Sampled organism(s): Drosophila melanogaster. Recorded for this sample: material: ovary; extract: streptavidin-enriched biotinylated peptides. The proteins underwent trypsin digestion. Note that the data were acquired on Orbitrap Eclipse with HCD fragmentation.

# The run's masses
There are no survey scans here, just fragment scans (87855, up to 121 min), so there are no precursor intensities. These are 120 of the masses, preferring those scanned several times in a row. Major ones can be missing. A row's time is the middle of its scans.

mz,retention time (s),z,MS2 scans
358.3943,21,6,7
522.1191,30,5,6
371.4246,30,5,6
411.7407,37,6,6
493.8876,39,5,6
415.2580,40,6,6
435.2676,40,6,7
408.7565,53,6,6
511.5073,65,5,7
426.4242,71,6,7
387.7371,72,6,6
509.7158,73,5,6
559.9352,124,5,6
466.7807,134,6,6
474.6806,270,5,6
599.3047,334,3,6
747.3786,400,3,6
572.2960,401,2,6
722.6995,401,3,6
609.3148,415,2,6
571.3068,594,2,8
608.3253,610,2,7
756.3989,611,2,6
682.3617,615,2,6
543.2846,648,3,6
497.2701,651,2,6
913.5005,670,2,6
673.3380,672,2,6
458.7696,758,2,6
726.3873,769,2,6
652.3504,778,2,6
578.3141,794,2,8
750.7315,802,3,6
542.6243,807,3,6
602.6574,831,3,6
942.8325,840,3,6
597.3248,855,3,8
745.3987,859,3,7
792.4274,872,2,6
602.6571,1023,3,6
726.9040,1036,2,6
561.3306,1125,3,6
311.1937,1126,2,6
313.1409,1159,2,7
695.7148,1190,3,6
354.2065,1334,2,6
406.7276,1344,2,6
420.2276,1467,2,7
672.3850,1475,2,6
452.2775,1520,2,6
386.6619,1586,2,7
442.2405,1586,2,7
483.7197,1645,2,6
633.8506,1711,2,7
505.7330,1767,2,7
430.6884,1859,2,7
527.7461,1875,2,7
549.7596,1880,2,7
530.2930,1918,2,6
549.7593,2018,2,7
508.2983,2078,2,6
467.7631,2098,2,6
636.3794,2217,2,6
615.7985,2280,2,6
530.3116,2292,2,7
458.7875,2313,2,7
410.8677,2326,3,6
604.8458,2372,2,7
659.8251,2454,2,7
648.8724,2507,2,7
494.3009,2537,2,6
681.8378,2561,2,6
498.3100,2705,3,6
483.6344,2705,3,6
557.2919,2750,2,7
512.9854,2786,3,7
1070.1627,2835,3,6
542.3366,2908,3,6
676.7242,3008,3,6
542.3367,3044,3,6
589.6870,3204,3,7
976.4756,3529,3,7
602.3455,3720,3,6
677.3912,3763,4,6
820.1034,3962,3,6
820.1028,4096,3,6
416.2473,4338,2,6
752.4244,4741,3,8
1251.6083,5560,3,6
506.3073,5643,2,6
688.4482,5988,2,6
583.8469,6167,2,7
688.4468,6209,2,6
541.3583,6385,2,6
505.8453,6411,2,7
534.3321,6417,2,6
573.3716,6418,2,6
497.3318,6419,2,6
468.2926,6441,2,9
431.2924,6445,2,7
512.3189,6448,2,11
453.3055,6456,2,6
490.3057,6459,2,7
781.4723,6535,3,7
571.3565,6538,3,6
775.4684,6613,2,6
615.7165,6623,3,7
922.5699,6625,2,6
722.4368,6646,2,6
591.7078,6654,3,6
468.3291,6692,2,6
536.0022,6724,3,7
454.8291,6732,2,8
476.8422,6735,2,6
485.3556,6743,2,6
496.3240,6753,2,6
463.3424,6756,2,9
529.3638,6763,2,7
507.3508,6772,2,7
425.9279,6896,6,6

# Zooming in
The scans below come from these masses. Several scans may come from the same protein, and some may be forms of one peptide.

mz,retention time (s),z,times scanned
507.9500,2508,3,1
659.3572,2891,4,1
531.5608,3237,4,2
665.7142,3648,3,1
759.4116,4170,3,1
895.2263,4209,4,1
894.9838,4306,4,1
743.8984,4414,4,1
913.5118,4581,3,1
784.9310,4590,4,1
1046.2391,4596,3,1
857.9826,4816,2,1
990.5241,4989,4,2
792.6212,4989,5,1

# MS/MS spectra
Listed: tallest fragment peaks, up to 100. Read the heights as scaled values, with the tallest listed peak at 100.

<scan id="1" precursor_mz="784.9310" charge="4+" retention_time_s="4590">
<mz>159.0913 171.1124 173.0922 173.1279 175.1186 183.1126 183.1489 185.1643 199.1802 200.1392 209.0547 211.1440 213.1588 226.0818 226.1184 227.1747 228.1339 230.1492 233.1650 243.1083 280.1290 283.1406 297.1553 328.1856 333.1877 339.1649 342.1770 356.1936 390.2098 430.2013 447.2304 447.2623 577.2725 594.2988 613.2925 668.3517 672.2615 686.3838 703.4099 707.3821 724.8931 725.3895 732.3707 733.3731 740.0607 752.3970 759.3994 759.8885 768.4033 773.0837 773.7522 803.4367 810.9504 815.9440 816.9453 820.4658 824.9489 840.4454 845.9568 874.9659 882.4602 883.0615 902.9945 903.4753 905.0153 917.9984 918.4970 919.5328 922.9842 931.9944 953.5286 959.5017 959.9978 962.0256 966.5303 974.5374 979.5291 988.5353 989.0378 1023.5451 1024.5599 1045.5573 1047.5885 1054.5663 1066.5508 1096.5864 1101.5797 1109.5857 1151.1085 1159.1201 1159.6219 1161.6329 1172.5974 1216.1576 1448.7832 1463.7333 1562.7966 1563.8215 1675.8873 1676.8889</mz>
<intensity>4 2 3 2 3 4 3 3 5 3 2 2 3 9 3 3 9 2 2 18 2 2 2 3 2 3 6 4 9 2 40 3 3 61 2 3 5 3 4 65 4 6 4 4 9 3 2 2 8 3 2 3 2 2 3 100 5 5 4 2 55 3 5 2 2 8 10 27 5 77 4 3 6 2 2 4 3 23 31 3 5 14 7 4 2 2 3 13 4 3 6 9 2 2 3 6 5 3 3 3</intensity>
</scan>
Suggested sequence: ATKPLEEALASSHLSLDVINQVILFGGGTR
Reliability: almost certain
Lower-ranked matches: n/a
Protein: Hypoxia up-regulated protein 1 (Grp170, O46067)
Fragment assignments: b2 = 173.09; y1 = 175.12; int. PL-CO = 183.15; int. VI-CO = 185.16; int. IL-CO = 199.18; int. IN-CO = 200.14; int. PL = 211.14; int. VI = 213.16; int. IL = 227.17; int. IN = 228.13; int. TK = 230.15; int. NQ = 243.11; int. LDV = 328.19; y3 = 333.19; int. NQV = 342.18; int. INQ = 356.19; y4 = 390.21; y5-NH3 = 430.20; y5 = 447.23; y6-NH3 = 577.27; y6 = 594.30; b13++ = 668.35; y7 = 707.38; b14++ = 724.89; b14++ isotope = 725.39; b21+++ = 740.06; b15-H2O++ = 759.40; b15-NH3++ = 759.89; b15++ = 768.40; b22+++ = 773.08; y8-NH3 = 803.44; b16-H2O++ = 815.94; y8 = 820.47; b16++ = 824.95; b8 = 840.45; b17++ = 882.46; y9 = 919.53; b18-H2O++ = 922.98; b18++ = 931.99; b9 = 953.53; b19-H2O++ = 979.53; b19++ = 988.54; b19++ isotope = 989.04; b10 = 1024.56; b20++ = 1045.56; y10 = 1047.59; b21++ = 1109.59; b22++ = 1159.12; b22++ isotope = 1159.62; y11 = 1161.63; b14 = 1448.78

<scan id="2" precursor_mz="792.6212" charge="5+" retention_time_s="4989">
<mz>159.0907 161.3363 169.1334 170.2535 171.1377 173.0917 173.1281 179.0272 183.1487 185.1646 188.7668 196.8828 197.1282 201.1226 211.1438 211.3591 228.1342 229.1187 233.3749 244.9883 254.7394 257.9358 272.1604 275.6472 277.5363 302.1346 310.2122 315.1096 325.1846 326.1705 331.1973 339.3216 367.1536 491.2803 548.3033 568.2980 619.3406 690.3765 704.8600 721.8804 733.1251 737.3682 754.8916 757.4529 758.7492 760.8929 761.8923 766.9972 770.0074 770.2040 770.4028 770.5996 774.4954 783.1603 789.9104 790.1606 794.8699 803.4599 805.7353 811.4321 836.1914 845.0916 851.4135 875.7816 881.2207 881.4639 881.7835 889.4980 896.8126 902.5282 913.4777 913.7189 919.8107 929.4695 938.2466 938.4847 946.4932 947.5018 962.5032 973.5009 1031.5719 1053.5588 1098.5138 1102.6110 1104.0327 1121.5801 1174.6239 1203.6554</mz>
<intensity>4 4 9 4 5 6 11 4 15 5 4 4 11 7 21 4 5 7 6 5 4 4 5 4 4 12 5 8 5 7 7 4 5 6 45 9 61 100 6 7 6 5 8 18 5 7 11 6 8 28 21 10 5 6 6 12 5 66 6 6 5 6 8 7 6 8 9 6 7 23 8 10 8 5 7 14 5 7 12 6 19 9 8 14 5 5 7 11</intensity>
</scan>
Suggested sequence: LPVEELC[Carbamidomethyl]QEVKNFDAAIVRSDTKITAEVLAAGSGSLK
Reliability: highly likely
Lower-ranked matches: n/a
Protein: GH03305p (Phgdh, Q9VKI8)
Fragment assignments: int. PV-CO = 169.13; int. TA = 173.09; int. SL-CO = 173.13; a2 = 183.15; int. PV = 197.13; int. SL = 201.12; b2 = 211.14; int. VE = 229.12; int. TAE = 302.13; b3 = 310.21; int. PVE = 326.17; y5 = 491.28; y6 = 548.30; b5 = 568.30; y7 = 619.34; y8 = 690.38; y36^5 = 770.01; y36^5 isotope = 770.20; y36^5 2nd isotope = 770.40; y36^5 3rd isotope = 770.60; y9 = 803.46; b14++ = 851.41; b23+++ = 881.78; y10 = 902.53; y11 = 1031.57; b9 = 1098.51; y12 = 1102.61; y13 = 1203.66

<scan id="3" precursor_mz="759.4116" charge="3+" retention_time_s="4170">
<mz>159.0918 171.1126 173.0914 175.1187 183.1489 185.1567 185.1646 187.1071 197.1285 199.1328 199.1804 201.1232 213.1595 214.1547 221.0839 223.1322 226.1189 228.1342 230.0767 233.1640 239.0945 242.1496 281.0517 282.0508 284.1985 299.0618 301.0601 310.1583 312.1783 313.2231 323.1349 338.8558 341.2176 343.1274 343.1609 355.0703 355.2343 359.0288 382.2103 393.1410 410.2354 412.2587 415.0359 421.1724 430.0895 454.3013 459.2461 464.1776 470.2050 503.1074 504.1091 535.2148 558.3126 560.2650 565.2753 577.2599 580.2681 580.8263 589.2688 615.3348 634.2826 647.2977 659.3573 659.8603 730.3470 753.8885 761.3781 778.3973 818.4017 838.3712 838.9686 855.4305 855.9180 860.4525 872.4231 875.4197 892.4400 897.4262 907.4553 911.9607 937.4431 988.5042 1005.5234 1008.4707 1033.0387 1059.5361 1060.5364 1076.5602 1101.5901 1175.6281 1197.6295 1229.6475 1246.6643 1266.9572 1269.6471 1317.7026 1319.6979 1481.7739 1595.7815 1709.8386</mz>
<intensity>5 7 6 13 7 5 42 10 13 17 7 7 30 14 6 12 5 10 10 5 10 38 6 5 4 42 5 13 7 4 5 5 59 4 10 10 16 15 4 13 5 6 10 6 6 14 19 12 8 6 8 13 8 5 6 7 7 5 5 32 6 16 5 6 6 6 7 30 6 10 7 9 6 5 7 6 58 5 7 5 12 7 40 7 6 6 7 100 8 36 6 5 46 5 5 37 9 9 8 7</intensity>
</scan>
Suggested sequence: VLQLINDYAAVALNYGVFHR
Reliability: almost certain
Lower-ranked matches: n/a
Protein: Hypoxia up-regulated protein 1 (Grp170, O46067)
Fragment assignments: int. AV = 171.11; y1 = 175.12; a2 = 185.16; b2 = 213.16; int. LQ-CO = 214.15; int. IN = 228.13; int. ND = 230.08; int. LQ = 242.15; int. VAL = 284.20; y2 = 312.18; a3 = 313.22; b3 = 341.22; int. IND = 343.16; int. LQL = 355.23; int. NDY = 393.14; int. DYAA = 421.17; b4 = 454.30; y3 = 459.25; int. NDYA = 464.18; y4 = 558.31; y5 = 615.33; y12++ = 659.36; y12++ isotope = 659.86; y6-NH3 = 761.38; y6 = 778.40; y7-NH3 = 875.42; y7 = 892.44; y16++ = 911.96; y8-NH3 = 988.50; y8 = 1005.52; y9-NH3 = 1059.54; y9-NH3 isotope = 1060.54; y9 = 1076.56; b10 = 1101.59; y10 = 1175.63; y11-NH3 = 1229.65; y11 = 1246.66; y12 = 1317.70; y14 = 1595.78; y15 = 1709.84

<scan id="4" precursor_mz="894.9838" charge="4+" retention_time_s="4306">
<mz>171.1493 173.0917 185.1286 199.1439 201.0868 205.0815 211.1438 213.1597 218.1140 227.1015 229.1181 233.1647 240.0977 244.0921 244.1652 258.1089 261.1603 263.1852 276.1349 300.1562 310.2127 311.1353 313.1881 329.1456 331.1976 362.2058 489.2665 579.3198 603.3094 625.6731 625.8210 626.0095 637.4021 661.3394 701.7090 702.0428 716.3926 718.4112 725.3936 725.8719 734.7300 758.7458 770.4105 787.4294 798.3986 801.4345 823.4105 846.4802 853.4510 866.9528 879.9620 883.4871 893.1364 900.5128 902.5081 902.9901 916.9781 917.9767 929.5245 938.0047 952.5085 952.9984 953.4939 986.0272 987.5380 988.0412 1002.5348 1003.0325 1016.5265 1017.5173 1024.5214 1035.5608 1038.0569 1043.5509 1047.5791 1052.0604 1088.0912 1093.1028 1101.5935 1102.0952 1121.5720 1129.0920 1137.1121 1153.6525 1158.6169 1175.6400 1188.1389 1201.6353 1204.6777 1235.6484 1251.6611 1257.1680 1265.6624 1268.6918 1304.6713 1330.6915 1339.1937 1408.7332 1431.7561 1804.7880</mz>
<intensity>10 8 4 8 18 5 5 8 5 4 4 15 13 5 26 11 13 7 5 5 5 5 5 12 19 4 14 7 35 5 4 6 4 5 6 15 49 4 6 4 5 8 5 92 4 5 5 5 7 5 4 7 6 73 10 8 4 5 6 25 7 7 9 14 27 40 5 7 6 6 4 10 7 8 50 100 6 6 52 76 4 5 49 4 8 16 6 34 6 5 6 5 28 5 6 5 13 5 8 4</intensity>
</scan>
Suggested sequence: VVATPHLGASTSEAQVRVAVEVAEQFIALNGTSPK
Reliability: almost certain
Lower-ranked matches: n/a
Protein: GH03305p (Phgdh, Q9VKI8)
Fragment assignments: a2 = 171.15; int. AT = 173.09; int. IA = 185.13; b2 = 199.14; int. EA = 201.09; int. VE = 229.12; int. FI-CO = 233.16; int. EQ-H2O = 240.10; y2 = 244.17; int. EQ = 258.11; int. FI = 261.16; int. QF = 276.13; int. AVE = 300.16; int. EAQ-H2O = 311.14; y3-H2O = 313.19; int. EAQ = 329.15; y3 = 331.20; y5 = 489.27; y11-H2O++ = 579.32; y6 = 603.31; b19+++ = 625.67; b13++ = 625.82; b19+++ isotope = 626.01; b14++ = 661.34; b21+++ = 701.71; y7 = 716.39; b22+++ = 734.73; y8 = 787.43; b9 = 846.48; y9-NH3 = 883.49; b26+++ = 893.14; y9 = 900.51; b19++ = 938.00; b20++ = 987.54; b20++ isotope = 988.04; b21-NH3++ = 1043.55; y10 = 1047.58; b21++ = 1052.06; b22++ = 1101.59; b22++ isotope = 1102.10; b23++ = 1137.11; y11-NH3 = 1158.62; y11 = 1175.64; b24++ = 1201.64; b25++ = 1265.66; y12 = 1304.67; b26-NH3++ = 1330.69; b26++ = 1339.19

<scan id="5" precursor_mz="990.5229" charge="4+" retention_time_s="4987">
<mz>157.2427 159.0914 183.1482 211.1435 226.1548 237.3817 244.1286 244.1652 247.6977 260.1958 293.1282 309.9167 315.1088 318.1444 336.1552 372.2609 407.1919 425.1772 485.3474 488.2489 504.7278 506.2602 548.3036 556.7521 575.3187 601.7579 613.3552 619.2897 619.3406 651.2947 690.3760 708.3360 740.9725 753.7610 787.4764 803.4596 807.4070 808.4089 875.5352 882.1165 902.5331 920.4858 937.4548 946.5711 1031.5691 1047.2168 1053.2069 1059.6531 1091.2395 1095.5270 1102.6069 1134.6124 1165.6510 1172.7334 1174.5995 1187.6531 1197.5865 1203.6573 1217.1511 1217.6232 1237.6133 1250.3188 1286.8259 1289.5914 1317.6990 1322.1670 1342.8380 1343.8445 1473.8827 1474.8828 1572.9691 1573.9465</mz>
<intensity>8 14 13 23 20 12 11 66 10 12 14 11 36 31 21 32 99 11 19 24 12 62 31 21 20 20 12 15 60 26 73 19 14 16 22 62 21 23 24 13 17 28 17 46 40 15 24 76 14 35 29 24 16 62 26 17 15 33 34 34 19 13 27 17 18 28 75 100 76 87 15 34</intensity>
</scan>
Same neutral mass as scan 2, at another charge and at about the same time. Shared peaks include scan 2's y6, y7, y8, y9, y10, y11, y12 and y13.
Suggested sequence: LPVEELC[Carbamidomethyl]QEVKNFDAAIVRSDTKITAEVLAAGSGSLK
Reliability: highly likely
Lower-ranked matches: n/a
Protein: GH03305p (Phgdh, Q9VKI8)
Fragment assignments: a2 = 183.15; b2 = 211.14; y2 = 260.20; y6 = 548.30; y7 = 619.34; y8 = 690.38; y9 = 803.46; y10 = 902.53; y11 = 1031.57; y12 = 1102.61; b10 = 1197.59; y13 = 1203.66; y35+++ = 1250.32; y26++ = 1317.70; b23++ = 1322.17
Likely interfering peptide: ATYAVMGLLIAYQVLKPK (2+), giving y2 = 244.17; b3 = 336.16; y3 = 372.26; b4 = 407.19; b5 = 506.26; b8 = 807.41; y7 = 875.54; b9 = 920.49; y8 = 946.57; y9 = 1059.65; y10 = 1172.73; y12 = 1342.84; y13 = 1473.88

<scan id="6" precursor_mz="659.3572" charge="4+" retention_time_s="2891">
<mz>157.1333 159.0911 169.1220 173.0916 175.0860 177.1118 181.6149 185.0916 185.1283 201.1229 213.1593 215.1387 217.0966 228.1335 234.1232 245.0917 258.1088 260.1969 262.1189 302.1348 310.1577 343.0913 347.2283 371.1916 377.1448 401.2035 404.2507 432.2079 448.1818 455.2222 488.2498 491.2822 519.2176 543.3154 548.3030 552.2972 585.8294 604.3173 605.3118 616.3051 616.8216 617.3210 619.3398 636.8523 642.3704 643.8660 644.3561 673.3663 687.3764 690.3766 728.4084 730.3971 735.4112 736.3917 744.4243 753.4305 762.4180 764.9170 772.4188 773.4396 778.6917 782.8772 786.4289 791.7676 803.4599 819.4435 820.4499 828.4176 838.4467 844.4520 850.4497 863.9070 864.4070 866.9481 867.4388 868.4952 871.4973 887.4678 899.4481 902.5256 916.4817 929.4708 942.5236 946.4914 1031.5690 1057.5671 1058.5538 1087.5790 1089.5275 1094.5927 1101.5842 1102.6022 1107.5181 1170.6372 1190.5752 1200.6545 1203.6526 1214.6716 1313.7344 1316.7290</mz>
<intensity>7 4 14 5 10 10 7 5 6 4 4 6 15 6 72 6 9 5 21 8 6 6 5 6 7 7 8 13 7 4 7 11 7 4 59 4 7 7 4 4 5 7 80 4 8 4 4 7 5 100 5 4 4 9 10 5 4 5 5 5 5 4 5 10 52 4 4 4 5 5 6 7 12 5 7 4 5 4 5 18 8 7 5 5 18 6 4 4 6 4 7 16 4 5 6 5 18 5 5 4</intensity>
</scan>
Relative to scan 5, the neutral mass is about 1324.66 Da lighter. Shared peaks include scan 5's y6, y7, y8, y9, y10, y11, y12 and y13.
Suggested sequence: NFDAAIVRSDTKITAEVLAAGSGSLK
Reliability: almost certain
Lower-ranked matches: n/a
Protein: GH03305p (Phgdh, Q9VKI8)
Fragment assignments: int. AI-CO = 157.13; int. TA = 173.09; int. AI = 185.13; int. SL = 201.12; int. IV = 213.16; int. IT = 215.14; a2 = 234.12; b2-NH3 = 245.09; int. DAA = 258.11; y2 = 260.20; b2 = 262.12; int. TAE = 302.13; y3 = 347.23; int. DAAI = 371.19; b3 = 377.14; int. TAEV = 401.20; y4 = 404.25; int. SDTK = 432.21; b4 = 448.18; y5 = 491.28; b5 = 519.22; y6 = 548.30; y7 = 619.34; y8 = 690.38; y23+++ = 753.43; y16++ = 773.44; y9-NH3 = 786.43; y24+++ = 791.77; y9 = 803.46; b16++ = 866.95; b8 = 887.47; y10 = 902.53; b17++ = 916.48; y11 = 1031.57; b10 = 1089.53; y12 = 1102.60; b11 = 1190.58; y13 = 1203.65; y14 = 1316.73

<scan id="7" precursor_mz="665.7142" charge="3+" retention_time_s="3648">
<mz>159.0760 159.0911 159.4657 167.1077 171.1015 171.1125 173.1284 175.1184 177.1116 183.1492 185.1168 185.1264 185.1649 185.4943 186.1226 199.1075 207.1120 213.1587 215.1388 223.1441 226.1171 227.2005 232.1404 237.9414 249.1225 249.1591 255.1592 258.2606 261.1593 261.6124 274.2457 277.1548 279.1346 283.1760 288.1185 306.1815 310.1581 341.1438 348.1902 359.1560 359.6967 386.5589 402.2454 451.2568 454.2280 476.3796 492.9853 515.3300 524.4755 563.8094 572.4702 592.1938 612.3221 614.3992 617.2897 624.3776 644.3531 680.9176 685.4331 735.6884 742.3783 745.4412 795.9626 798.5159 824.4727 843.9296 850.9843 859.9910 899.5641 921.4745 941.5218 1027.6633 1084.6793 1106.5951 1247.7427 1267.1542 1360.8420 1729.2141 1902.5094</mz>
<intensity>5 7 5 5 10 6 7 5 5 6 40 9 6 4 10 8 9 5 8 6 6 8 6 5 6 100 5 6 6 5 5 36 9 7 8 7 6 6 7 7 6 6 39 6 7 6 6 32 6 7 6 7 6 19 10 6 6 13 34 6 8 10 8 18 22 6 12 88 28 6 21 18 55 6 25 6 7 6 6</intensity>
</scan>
Suggested sequence: LYAGTELYGKTLAVLGLGR
Reliability: almost certain
Lower-ranked matches: n/a
Protein: GH03305p (Phgdh, Q9VKI8)
Fragment assignments: int. GT = 159.08; int. AV = 171.11; y1 = 175.12; int. LA = 185.13; int. VL-CO = 185.16; int. GK = 186.12; int. VL = 213.16; int. TL = 215.14; y2 = 232.14; a2 = 249.16; b2 = 277.15; int. GTE = 288.12; b3 = 348.19; int. AGTE = 359.16; y4 = 402.25; y5 = 515.33; y6 = 614.40; b6-H2O = 617.29; y12++ = 624.38; y13++ = 680.92; y7 = 685.43; y14++ = 745.44; y15++ = 795.96; y8 = 798.52; y16++ = 824.47; y17-H2O++ = 850.98; y17++ = 859.99; y9 = 899.56; y18++ = 941.52; y10 = 1027.66; y11 = 1084.68; y12 = 1247.74; y13 = 1360.84

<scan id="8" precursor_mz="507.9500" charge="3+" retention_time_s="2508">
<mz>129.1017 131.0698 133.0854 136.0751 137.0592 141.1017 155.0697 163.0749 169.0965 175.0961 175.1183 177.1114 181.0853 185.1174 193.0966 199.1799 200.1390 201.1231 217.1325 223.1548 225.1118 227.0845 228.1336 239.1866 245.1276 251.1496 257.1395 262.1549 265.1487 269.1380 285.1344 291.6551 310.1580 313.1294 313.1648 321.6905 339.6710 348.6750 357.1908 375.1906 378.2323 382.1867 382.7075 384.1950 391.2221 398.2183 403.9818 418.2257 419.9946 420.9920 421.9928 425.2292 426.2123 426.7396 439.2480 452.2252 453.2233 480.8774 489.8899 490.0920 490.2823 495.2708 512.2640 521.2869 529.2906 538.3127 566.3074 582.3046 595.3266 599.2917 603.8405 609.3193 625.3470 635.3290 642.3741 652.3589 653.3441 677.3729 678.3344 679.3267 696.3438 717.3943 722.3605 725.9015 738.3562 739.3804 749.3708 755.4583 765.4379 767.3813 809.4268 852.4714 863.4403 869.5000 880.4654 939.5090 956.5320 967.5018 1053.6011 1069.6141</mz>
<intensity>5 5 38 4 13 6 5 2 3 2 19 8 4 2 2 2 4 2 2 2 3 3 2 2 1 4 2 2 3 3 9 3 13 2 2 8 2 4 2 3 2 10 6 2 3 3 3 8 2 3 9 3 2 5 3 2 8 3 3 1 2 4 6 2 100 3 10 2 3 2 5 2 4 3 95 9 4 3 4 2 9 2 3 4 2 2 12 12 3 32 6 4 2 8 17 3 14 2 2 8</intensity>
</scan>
Suggested sequence: APFHISNILK[Biotin]R
Reliability: highly likely
Lower-ranked matches: n/a
Protein: Polychaetoid, isoform O (pyd, A0A0B4K6Y7)
Fragment assignments: a2 = 141.10; b2 = 169.10; y1 = 175.12; int. NI-CO = 200.14; int. IS = 201.12; int. PF-CO = 217.13; int. HI-CO = 223.15; int. NI = 228.13; int. PF = 245.13; int. HI = 251.15; int. FH-CO = 257.14; y2++ = 265.15; int. FH = 285.13; y3++ = 321.69; b7-H2O++ = 375.19; y4++ = 378.23; int. PFH = 382.19; b7++ = 384.20; int. FHI = 398.22; a4 = 425.23; y5-NH3++ = 426.74; int. HISN = 452.23; b4 = 453.22; int. PFHI = 495.27; y2-NH3 = 512.26; y2 = 529.29; a5 = 538.31; b5 = 566.31; int. PFHIS = 582.30; y8-NH3++ = 595.33; y8++ = 603.84; y3-NH3 = 625.35; b6-H2O = 635.33; y3 = 642.37; b6 = 653.34; y9++ = 677.37; int. PFHISN = 696.34; y10-NH3++ = 717.39; y10++ = 725.90; b7-H2O = 749.37; y4 = 755.46; b7 = 767.38; y5-NH3 = 852.47; b8-NH3 = 863.44; y5 = 869.50; b8 = 880.47; y6-NH3 = 939.51; y6 = 956.53; y7 = 1069.61

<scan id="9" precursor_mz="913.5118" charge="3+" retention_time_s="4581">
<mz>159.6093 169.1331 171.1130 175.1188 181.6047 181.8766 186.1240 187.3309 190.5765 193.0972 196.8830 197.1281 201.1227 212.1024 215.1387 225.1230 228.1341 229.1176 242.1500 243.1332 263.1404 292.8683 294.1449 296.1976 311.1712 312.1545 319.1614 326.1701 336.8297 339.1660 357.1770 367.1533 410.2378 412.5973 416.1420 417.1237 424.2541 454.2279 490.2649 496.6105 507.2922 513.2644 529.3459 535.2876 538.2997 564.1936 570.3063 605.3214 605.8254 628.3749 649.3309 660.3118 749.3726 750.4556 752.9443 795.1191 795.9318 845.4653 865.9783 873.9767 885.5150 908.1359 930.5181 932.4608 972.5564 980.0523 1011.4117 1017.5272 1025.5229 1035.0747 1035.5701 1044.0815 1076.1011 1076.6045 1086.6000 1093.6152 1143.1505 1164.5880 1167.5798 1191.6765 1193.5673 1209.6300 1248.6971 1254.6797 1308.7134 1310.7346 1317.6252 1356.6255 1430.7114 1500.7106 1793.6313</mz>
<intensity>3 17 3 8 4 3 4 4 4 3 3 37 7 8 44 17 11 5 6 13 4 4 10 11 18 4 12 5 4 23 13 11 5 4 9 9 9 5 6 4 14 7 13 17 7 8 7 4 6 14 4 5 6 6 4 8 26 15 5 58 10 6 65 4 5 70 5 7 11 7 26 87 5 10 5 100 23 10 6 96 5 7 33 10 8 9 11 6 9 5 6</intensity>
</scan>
Suggested sequence: EINPVVQVLGVGYDRTLGGLEIQLR
Reliability: almost certain
Lower-ranked matches: n/a
Protein: Hypoxia up-regulated protein 1 (Grp170, O46067)
Fragment assignments: int. PV-CO = 169.13; int. LG = 171.11; y1 = 175.12; int. PV = 197.13; int. NP = 212.10; a2 = 215.14; b2-H2O = 225.12; int. IN = 228.13; int. IQ = 242.15; b2 = 243.13; int. PVV = 296.20; int. NPV = 311.17; b3-H2O = 339.17; b3 = 357.18; int. NPVV = 410.24; int. INPV = 424.25; b4 = 454.23; y4 = 529.35; b5-H2O = 535.29; y11++ = 628.37; y14++ = 795.93; y15++ = 845.47; y16++ = 873.98; y8 = 885.52; y17++ = 930.52; y18++ = 980.05; y19-H2O++ = 1035.07; y19-NH3++ = 1035.57; y19++ = 1044.08; y20++ = 1093.62; y21++ = 1143.15; y22++ = 1191.68; y23++ = 1248.70

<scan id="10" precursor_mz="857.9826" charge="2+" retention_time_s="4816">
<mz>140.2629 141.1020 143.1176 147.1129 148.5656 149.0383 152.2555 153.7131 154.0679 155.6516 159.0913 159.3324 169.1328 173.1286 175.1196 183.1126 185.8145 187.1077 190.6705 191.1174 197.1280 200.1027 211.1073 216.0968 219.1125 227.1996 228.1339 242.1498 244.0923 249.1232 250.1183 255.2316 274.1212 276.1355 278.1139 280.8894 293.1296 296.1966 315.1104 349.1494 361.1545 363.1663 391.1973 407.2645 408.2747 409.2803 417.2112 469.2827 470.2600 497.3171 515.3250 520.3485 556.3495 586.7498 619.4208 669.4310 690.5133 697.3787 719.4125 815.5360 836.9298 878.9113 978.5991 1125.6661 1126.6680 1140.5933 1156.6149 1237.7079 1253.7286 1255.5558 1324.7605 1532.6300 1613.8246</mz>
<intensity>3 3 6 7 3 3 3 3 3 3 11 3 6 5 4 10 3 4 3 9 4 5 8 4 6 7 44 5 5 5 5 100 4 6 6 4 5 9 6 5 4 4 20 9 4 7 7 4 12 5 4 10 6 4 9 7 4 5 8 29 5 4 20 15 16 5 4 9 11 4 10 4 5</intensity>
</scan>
Suggested sequence: LNYAQFYPVVIFLK
Reliability: almost certain
Lower-ranked matches: n/a
Protein: Polychaetoid, isoform O (pyd, A0A0B4K6Y7)
Fragment assignments: y1 = 147.11; b2-NH3 = 211.11; b2 = 228.13; int. PVV = 296.20; int. NYA = 349.15; int. YAQ = 363.17; b3 = 391.20; y3 = 407.26; y7++ = 408.27; int. PVVI = 409.28; y4 = 520.35; int. PVVIF = 556.35; y5 = 619.42; int. PVVIFL = 669.43; y7 = 815.54; y8 = 978.60; y9 = 1125.67; y9 isotope = 1126.67; y10 = 1253.73; y11 = 1324.76

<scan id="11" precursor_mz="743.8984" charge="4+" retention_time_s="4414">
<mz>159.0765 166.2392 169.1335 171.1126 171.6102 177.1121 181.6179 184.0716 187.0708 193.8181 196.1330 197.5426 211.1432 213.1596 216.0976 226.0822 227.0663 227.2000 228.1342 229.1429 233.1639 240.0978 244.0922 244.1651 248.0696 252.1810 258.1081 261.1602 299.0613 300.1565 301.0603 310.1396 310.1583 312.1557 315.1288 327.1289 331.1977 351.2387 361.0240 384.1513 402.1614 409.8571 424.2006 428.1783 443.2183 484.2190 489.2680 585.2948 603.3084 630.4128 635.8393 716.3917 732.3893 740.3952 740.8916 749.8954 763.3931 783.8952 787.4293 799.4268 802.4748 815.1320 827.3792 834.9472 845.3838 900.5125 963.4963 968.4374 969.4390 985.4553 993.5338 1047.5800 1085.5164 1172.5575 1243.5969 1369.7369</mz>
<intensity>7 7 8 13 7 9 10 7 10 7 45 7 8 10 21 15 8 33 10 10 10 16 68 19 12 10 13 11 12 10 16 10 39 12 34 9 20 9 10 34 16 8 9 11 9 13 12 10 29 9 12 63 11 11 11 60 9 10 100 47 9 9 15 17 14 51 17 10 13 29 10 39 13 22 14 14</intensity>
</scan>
Compared with scan 4, this peptide measures about 604.34 Da lighter. The peaks in common include that scan's y2, y3, y5, y6, y7, y8, y9 and y10. Shifted by that mass, divided by the ion's charge: that scan's b19++ to 635.84 (b13++ here), b21++ to 749.90 (b15++ here), b22++ to 799.43 (b16++ here), b23++ to 834.95 (b17++ here), b25++ to 963.50 (b19++ here).
Suggested sequence: LGASTSEAQVRVAVEVAEQFIALNGTSPK
Reliability: almost certain
Lower-ranked matches: n/a
Protein: GH03305p (Phgdh, Q9VKI8)
Fragment assignments: int. AS = 159.08; b2 = 171.11; int. GAS = 216.10; int. QV = 228.13; int. FI-CO = 233.16; int. EQ-H2O = 240.10; y2 = 244.17; int. EQ = 258.11; int. FI = 261.16; int. AVE = 300.16; y3 = 331.20; y5 = 489.27; y6-H2O = 585.29; y6 = 603.31; b13++ = 635.84; y7 = 716.39; b15-H2O++ = 740.89; b15++ = 749.90; y8 = 787.43; b16++ = 799.43; b9-H2O = 827.38; b17++ = 834.95; y9 = 900.51; b19++ = 963.50; y10 = 1047.58; b14 = 1369.74

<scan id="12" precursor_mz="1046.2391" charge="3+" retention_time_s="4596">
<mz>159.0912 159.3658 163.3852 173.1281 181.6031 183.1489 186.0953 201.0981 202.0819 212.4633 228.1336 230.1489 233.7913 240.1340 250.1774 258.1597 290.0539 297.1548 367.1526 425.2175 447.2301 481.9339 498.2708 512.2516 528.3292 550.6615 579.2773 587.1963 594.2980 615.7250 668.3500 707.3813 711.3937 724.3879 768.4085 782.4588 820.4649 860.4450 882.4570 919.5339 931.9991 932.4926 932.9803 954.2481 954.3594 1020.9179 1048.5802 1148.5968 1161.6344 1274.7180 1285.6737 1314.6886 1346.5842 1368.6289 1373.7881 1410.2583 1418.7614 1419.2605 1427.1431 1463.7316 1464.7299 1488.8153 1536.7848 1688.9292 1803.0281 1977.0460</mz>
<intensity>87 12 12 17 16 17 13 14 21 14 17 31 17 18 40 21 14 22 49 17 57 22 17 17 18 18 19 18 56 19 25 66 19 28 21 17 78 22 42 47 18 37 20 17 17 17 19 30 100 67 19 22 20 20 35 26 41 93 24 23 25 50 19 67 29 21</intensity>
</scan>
The same neutral mass as scan 1, at another charge and at about the same time. Shared peaks include scan 1's b17++, b18++, y5, y6, y7, y8, y9 and y11.
Suggested sequence: ATKPLEEALASSHLSLDVINQVILFGGGTR
Reliability: highly likely
Lower-ranked matches: n/a
Protein: Hypoxia up-regulated protein 1 (Grp170, O46067)
Fragment assignments: int. IN = 228.13; int. TK = 230.15; y5 = 447.23; y6 = 594.30; b13++ = 668.35; y7 = 707.38; b15++ = 768.41; y8 = 820.46; b17++ = 882.46; y9 = 919.53; b18++ = 932.00; b18++ isotope = 932.49; y11 = 1161.63; y12 = 1274.72; y13 = 1373.79; y27-NH3++ = 1410.26; y27++ = 1418.76; y27++ isotope = 1419.26; y14 = 1488.82; y16 = 1688.93

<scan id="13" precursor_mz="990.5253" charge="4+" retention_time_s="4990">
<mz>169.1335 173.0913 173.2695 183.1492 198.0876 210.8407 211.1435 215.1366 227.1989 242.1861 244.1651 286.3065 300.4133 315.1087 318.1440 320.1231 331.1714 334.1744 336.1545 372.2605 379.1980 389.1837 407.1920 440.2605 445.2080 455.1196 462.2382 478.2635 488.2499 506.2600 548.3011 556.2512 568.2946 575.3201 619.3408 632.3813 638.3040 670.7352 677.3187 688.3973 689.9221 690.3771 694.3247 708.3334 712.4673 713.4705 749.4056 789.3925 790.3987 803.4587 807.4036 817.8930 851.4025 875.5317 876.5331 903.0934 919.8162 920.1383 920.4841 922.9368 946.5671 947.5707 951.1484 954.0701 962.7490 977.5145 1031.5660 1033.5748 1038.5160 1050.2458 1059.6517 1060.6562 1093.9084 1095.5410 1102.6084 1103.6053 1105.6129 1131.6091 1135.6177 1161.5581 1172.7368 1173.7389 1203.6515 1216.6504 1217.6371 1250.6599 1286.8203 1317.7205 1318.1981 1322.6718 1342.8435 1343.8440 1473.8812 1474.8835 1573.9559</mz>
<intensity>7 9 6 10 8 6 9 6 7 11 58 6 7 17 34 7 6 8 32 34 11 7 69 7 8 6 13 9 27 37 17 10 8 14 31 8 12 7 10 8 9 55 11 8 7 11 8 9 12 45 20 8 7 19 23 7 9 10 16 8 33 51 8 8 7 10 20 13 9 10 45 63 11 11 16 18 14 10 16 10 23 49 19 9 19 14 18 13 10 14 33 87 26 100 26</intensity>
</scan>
The same neutral mass as scan 2, at another charge and at about the same time. Shared peaks include that scan's b14++, y6, y7, y8, y9, y11, y12 and y13.
Suggested sequence: LPVEELC[Carbamidomethyl]QEVKNFDAAIVRSDTKITAEVLAAGSGSLK
Reliability: highly likely
Lower-ranked matches: n/a
Protein: GH03305p (Phgdh, Q9VKI8)
Fragment assignments: a2 = 183.15; b2 = 211.14; y2-H2O = 242.19; y6 = 548.30; b5 = 568.29; y7 = 619.34; y8 = 690.38; y9 = 803.46; b14++ = 851.40; y11 = 1031.57; y12 = 1102.61; y12 isotope = 1103.61; y13 = 1203.65; y26++ = 1317.72
Likely interfering peptide: ATYAVMGLLIAYQVLKPK (2+), giving b2 = 173.09; y2 = 244.17; b3 = 336.15; y3 = 372.26; b4 = 407.19; b5 = 506.26; b7 = 694.32; y6 = 712.47; b8 = 807.40; y7 = 875.53; b9 = 920.48; y8 = 946.57; b10 = 1033.57; y9 = 1059.65; y10 = 1172.74; y12 = 1342.84; y13 = 1473.88

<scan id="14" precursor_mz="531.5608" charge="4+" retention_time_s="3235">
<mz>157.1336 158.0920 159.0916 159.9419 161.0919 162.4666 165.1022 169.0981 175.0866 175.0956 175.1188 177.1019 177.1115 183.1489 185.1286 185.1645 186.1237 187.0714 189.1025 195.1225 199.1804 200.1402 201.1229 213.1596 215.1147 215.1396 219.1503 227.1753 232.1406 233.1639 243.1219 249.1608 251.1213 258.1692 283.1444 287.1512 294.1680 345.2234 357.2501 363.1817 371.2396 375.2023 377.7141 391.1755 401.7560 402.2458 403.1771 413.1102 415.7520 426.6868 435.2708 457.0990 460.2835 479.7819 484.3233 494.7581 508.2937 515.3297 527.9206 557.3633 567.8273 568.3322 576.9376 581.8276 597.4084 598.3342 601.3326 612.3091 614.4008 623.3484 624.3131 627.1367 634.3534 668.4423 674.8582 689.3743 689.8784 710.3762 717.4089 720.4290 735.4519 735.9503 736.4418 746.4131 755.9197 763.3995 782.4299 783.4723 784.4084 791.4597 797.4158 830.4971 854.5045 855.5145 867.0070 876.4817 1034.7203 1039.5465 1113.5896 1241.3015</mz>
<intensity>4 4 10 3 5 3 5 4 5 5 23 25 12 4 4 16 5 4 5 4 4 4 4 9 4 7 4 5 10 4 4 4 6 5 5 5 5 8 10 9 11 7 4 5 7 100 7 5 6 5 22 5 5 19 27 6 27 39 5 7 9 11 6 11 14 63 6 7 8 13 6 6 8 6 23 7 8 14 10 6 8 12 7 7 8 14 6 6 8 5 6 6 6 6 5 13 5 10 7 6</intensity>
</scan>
Against scan 7, the neutral mass is about 128.09 Da heavier. Recurring here: scan 7's y1, y2, y4, y5 and y6.
Suggested sequence: KLYAGTELYGKTLAVLGLGR
Reliability: almost certain
Lower-ranked matches: n/a
Protein: GH03305p (Phgdh, Q9VKI8)
Fragment assignments: y1-NH3 = 158.09; y1 = 175.12; y2-NH3 = 215.11; y2 = 232.14; y5++ = 258.17; y3 = 345.22; y4 = 402.25; y5 = 515.33; y6 = 614.40; b6 = 634.35; y14-H2O++ = 736.44; b14-H2O++ = 746.41; b7 = 763.40; b8 = 876.48; b9 = 1039.55

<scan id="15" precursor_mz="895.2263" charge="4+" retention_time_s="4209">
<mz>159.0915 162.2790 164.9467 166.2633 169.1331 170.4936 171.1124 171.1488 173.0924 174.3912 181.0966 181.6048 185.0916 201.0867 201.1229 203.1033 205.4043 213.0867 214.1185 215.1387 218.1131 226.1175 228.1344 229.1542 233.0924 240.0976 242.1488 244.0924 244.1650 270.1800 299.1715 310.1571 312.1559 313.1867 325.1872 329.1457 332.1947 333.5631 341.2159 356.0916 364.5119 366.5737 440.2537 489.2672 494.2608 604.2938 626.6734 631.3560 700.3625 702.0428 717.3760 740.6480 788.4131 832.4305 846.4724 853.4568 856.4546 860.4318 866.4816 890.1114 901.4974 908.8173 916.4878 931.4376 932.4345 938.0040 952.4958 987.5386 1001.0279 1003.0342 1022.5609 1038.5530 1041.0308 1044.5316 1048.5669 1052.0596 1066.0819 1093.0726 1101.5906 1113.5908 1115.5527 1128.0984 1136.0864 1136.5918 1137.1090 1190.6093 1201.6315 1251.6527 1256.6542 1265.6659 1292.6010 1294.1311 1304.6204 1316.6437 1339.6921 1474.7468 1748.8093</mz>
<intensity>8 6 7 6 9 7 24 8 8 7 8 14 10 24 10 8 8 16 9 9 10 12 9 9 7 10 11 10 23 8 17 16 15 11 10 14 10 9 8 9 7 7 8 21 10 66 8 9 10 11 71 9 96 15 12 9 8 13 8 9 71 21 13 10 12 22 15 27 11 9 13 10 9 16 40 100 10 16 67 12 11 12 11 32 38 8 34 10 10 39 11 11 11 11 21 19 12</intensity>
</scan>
Relative to scan 4, the neutral mass is about 0.97 Da heavier. The peaks in common include that scan's b20++, b21++, b22++, b23++, b24++, b25++, y2 and y5. Moved by the same mass: that scan's y6 to 604.29, y7 to 717.38, y8 to 788.41, y9 to 901.50, y10 to 1048.57.
Suggested sequence: VVATPHLGASTSEAQVRVAVEVAEQFIALN[Deamidated]GTSPK
Reliability: highly likely
Lower-ranked matches: n/a
Protein: GH03305p (Phgdh, Q9VKI8)
Fragment assignments: int. VA = 171.11; a2 = 171.15; int. AT = 173.09; int. SP = 185.09; int. EA = 201.09; int. QV = 228.13; int. LGA = 242.15; y2 = 244.17; b3 = 270.18; int. AQV = 299.17; y3-H2O = 313.19; int. EAQ = 329.15; int. FIA = 332.19; y5 = 489.27; y6 = 604.29; y7 = 717.38; y8 = 788.41; b9 = 846.47; y9 = 901.50; b19++ = 938.00; b20++ = 987.54; y10 = 1048.57; b21++ = 1052.06; b22-NH3++ = 1093.07; b22++ = 1101.59; b23-H2O++ = 1128.10; b23++ = 1137.11; b24++ = 1201.63; b25-H2O++ = 1256.65; b25++ = 1265.67

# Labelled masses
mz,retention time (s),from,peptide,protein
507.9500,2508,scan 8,APFHISNILK[Biotin]R,pyd
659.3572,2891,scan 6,NFDAAIVRSDTKITAEVLAAGSGSLK,Phgdh
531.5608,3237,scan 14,KLYAGTELYGKTLAVLGLGR,Phgdh
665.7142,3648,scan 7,LYAGTELYGKTLAVLGLGR,Phgdh
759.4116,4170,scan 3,VLQLINDYAAVALNYGVFHR,Grp170
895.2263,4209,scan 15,VVATPHLGASTSEAQVRVAVEVAEQFIALN[Deamidated]GTSPK,Phgdh
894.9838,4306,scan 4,VVATPHLGASTSEAQVRVAVEVAEQFIALNGTSPK,Phgdh
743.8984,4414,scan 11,LGASTSEAQVRVAVEVAEQFIALNGTSPK,Phgdh
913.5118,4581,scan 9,EINPVVQVLGVGYDRTLGGLEIQLR,Grp170
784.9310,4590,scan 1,ATKPLEEALASSHLSLDVINQVILFGGGTR,Grp170
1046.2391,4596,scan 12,ATKPLEEALASSHLSLDVINQVILFGGGTR,Grp170
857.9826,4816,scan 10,LNYAQFYPVVIFLK,pyd
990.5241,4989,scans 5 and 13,LPVEELC[Carbamidomethyl]QEVKNFDAAIVRSDTKITAEVLAAGSGSLK,Phgdh
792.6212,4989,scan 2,LPVEELC[Carbamidomethyl]QEVKNFDAAIVRSDTKITAEVLAAGSGSLK,Phgdh

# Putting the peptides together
- Scans 1, 3, 9 and 12: 3 peptides of Hypoxia up-regulated protein 1 (Grp170, O46067). These scans cover residues 186-205, 242-266 and 345-374 of its 923 residues.
- Scans 2, 4, 5, 6, 7, 11, 13, 14 and 15: 6 peptides of GH03305p (Phgdh, Q9VKI8). These scans cover residues 35-71, 136-155 and 281-315 of its 332 residues.
- Scans 8 and 10: 2 peptides of Polychaetoid, isoform O (pyd, A0A0B4K6Y7). These scans cover residues 930-943 and 2184-2194 of its 2395 residues.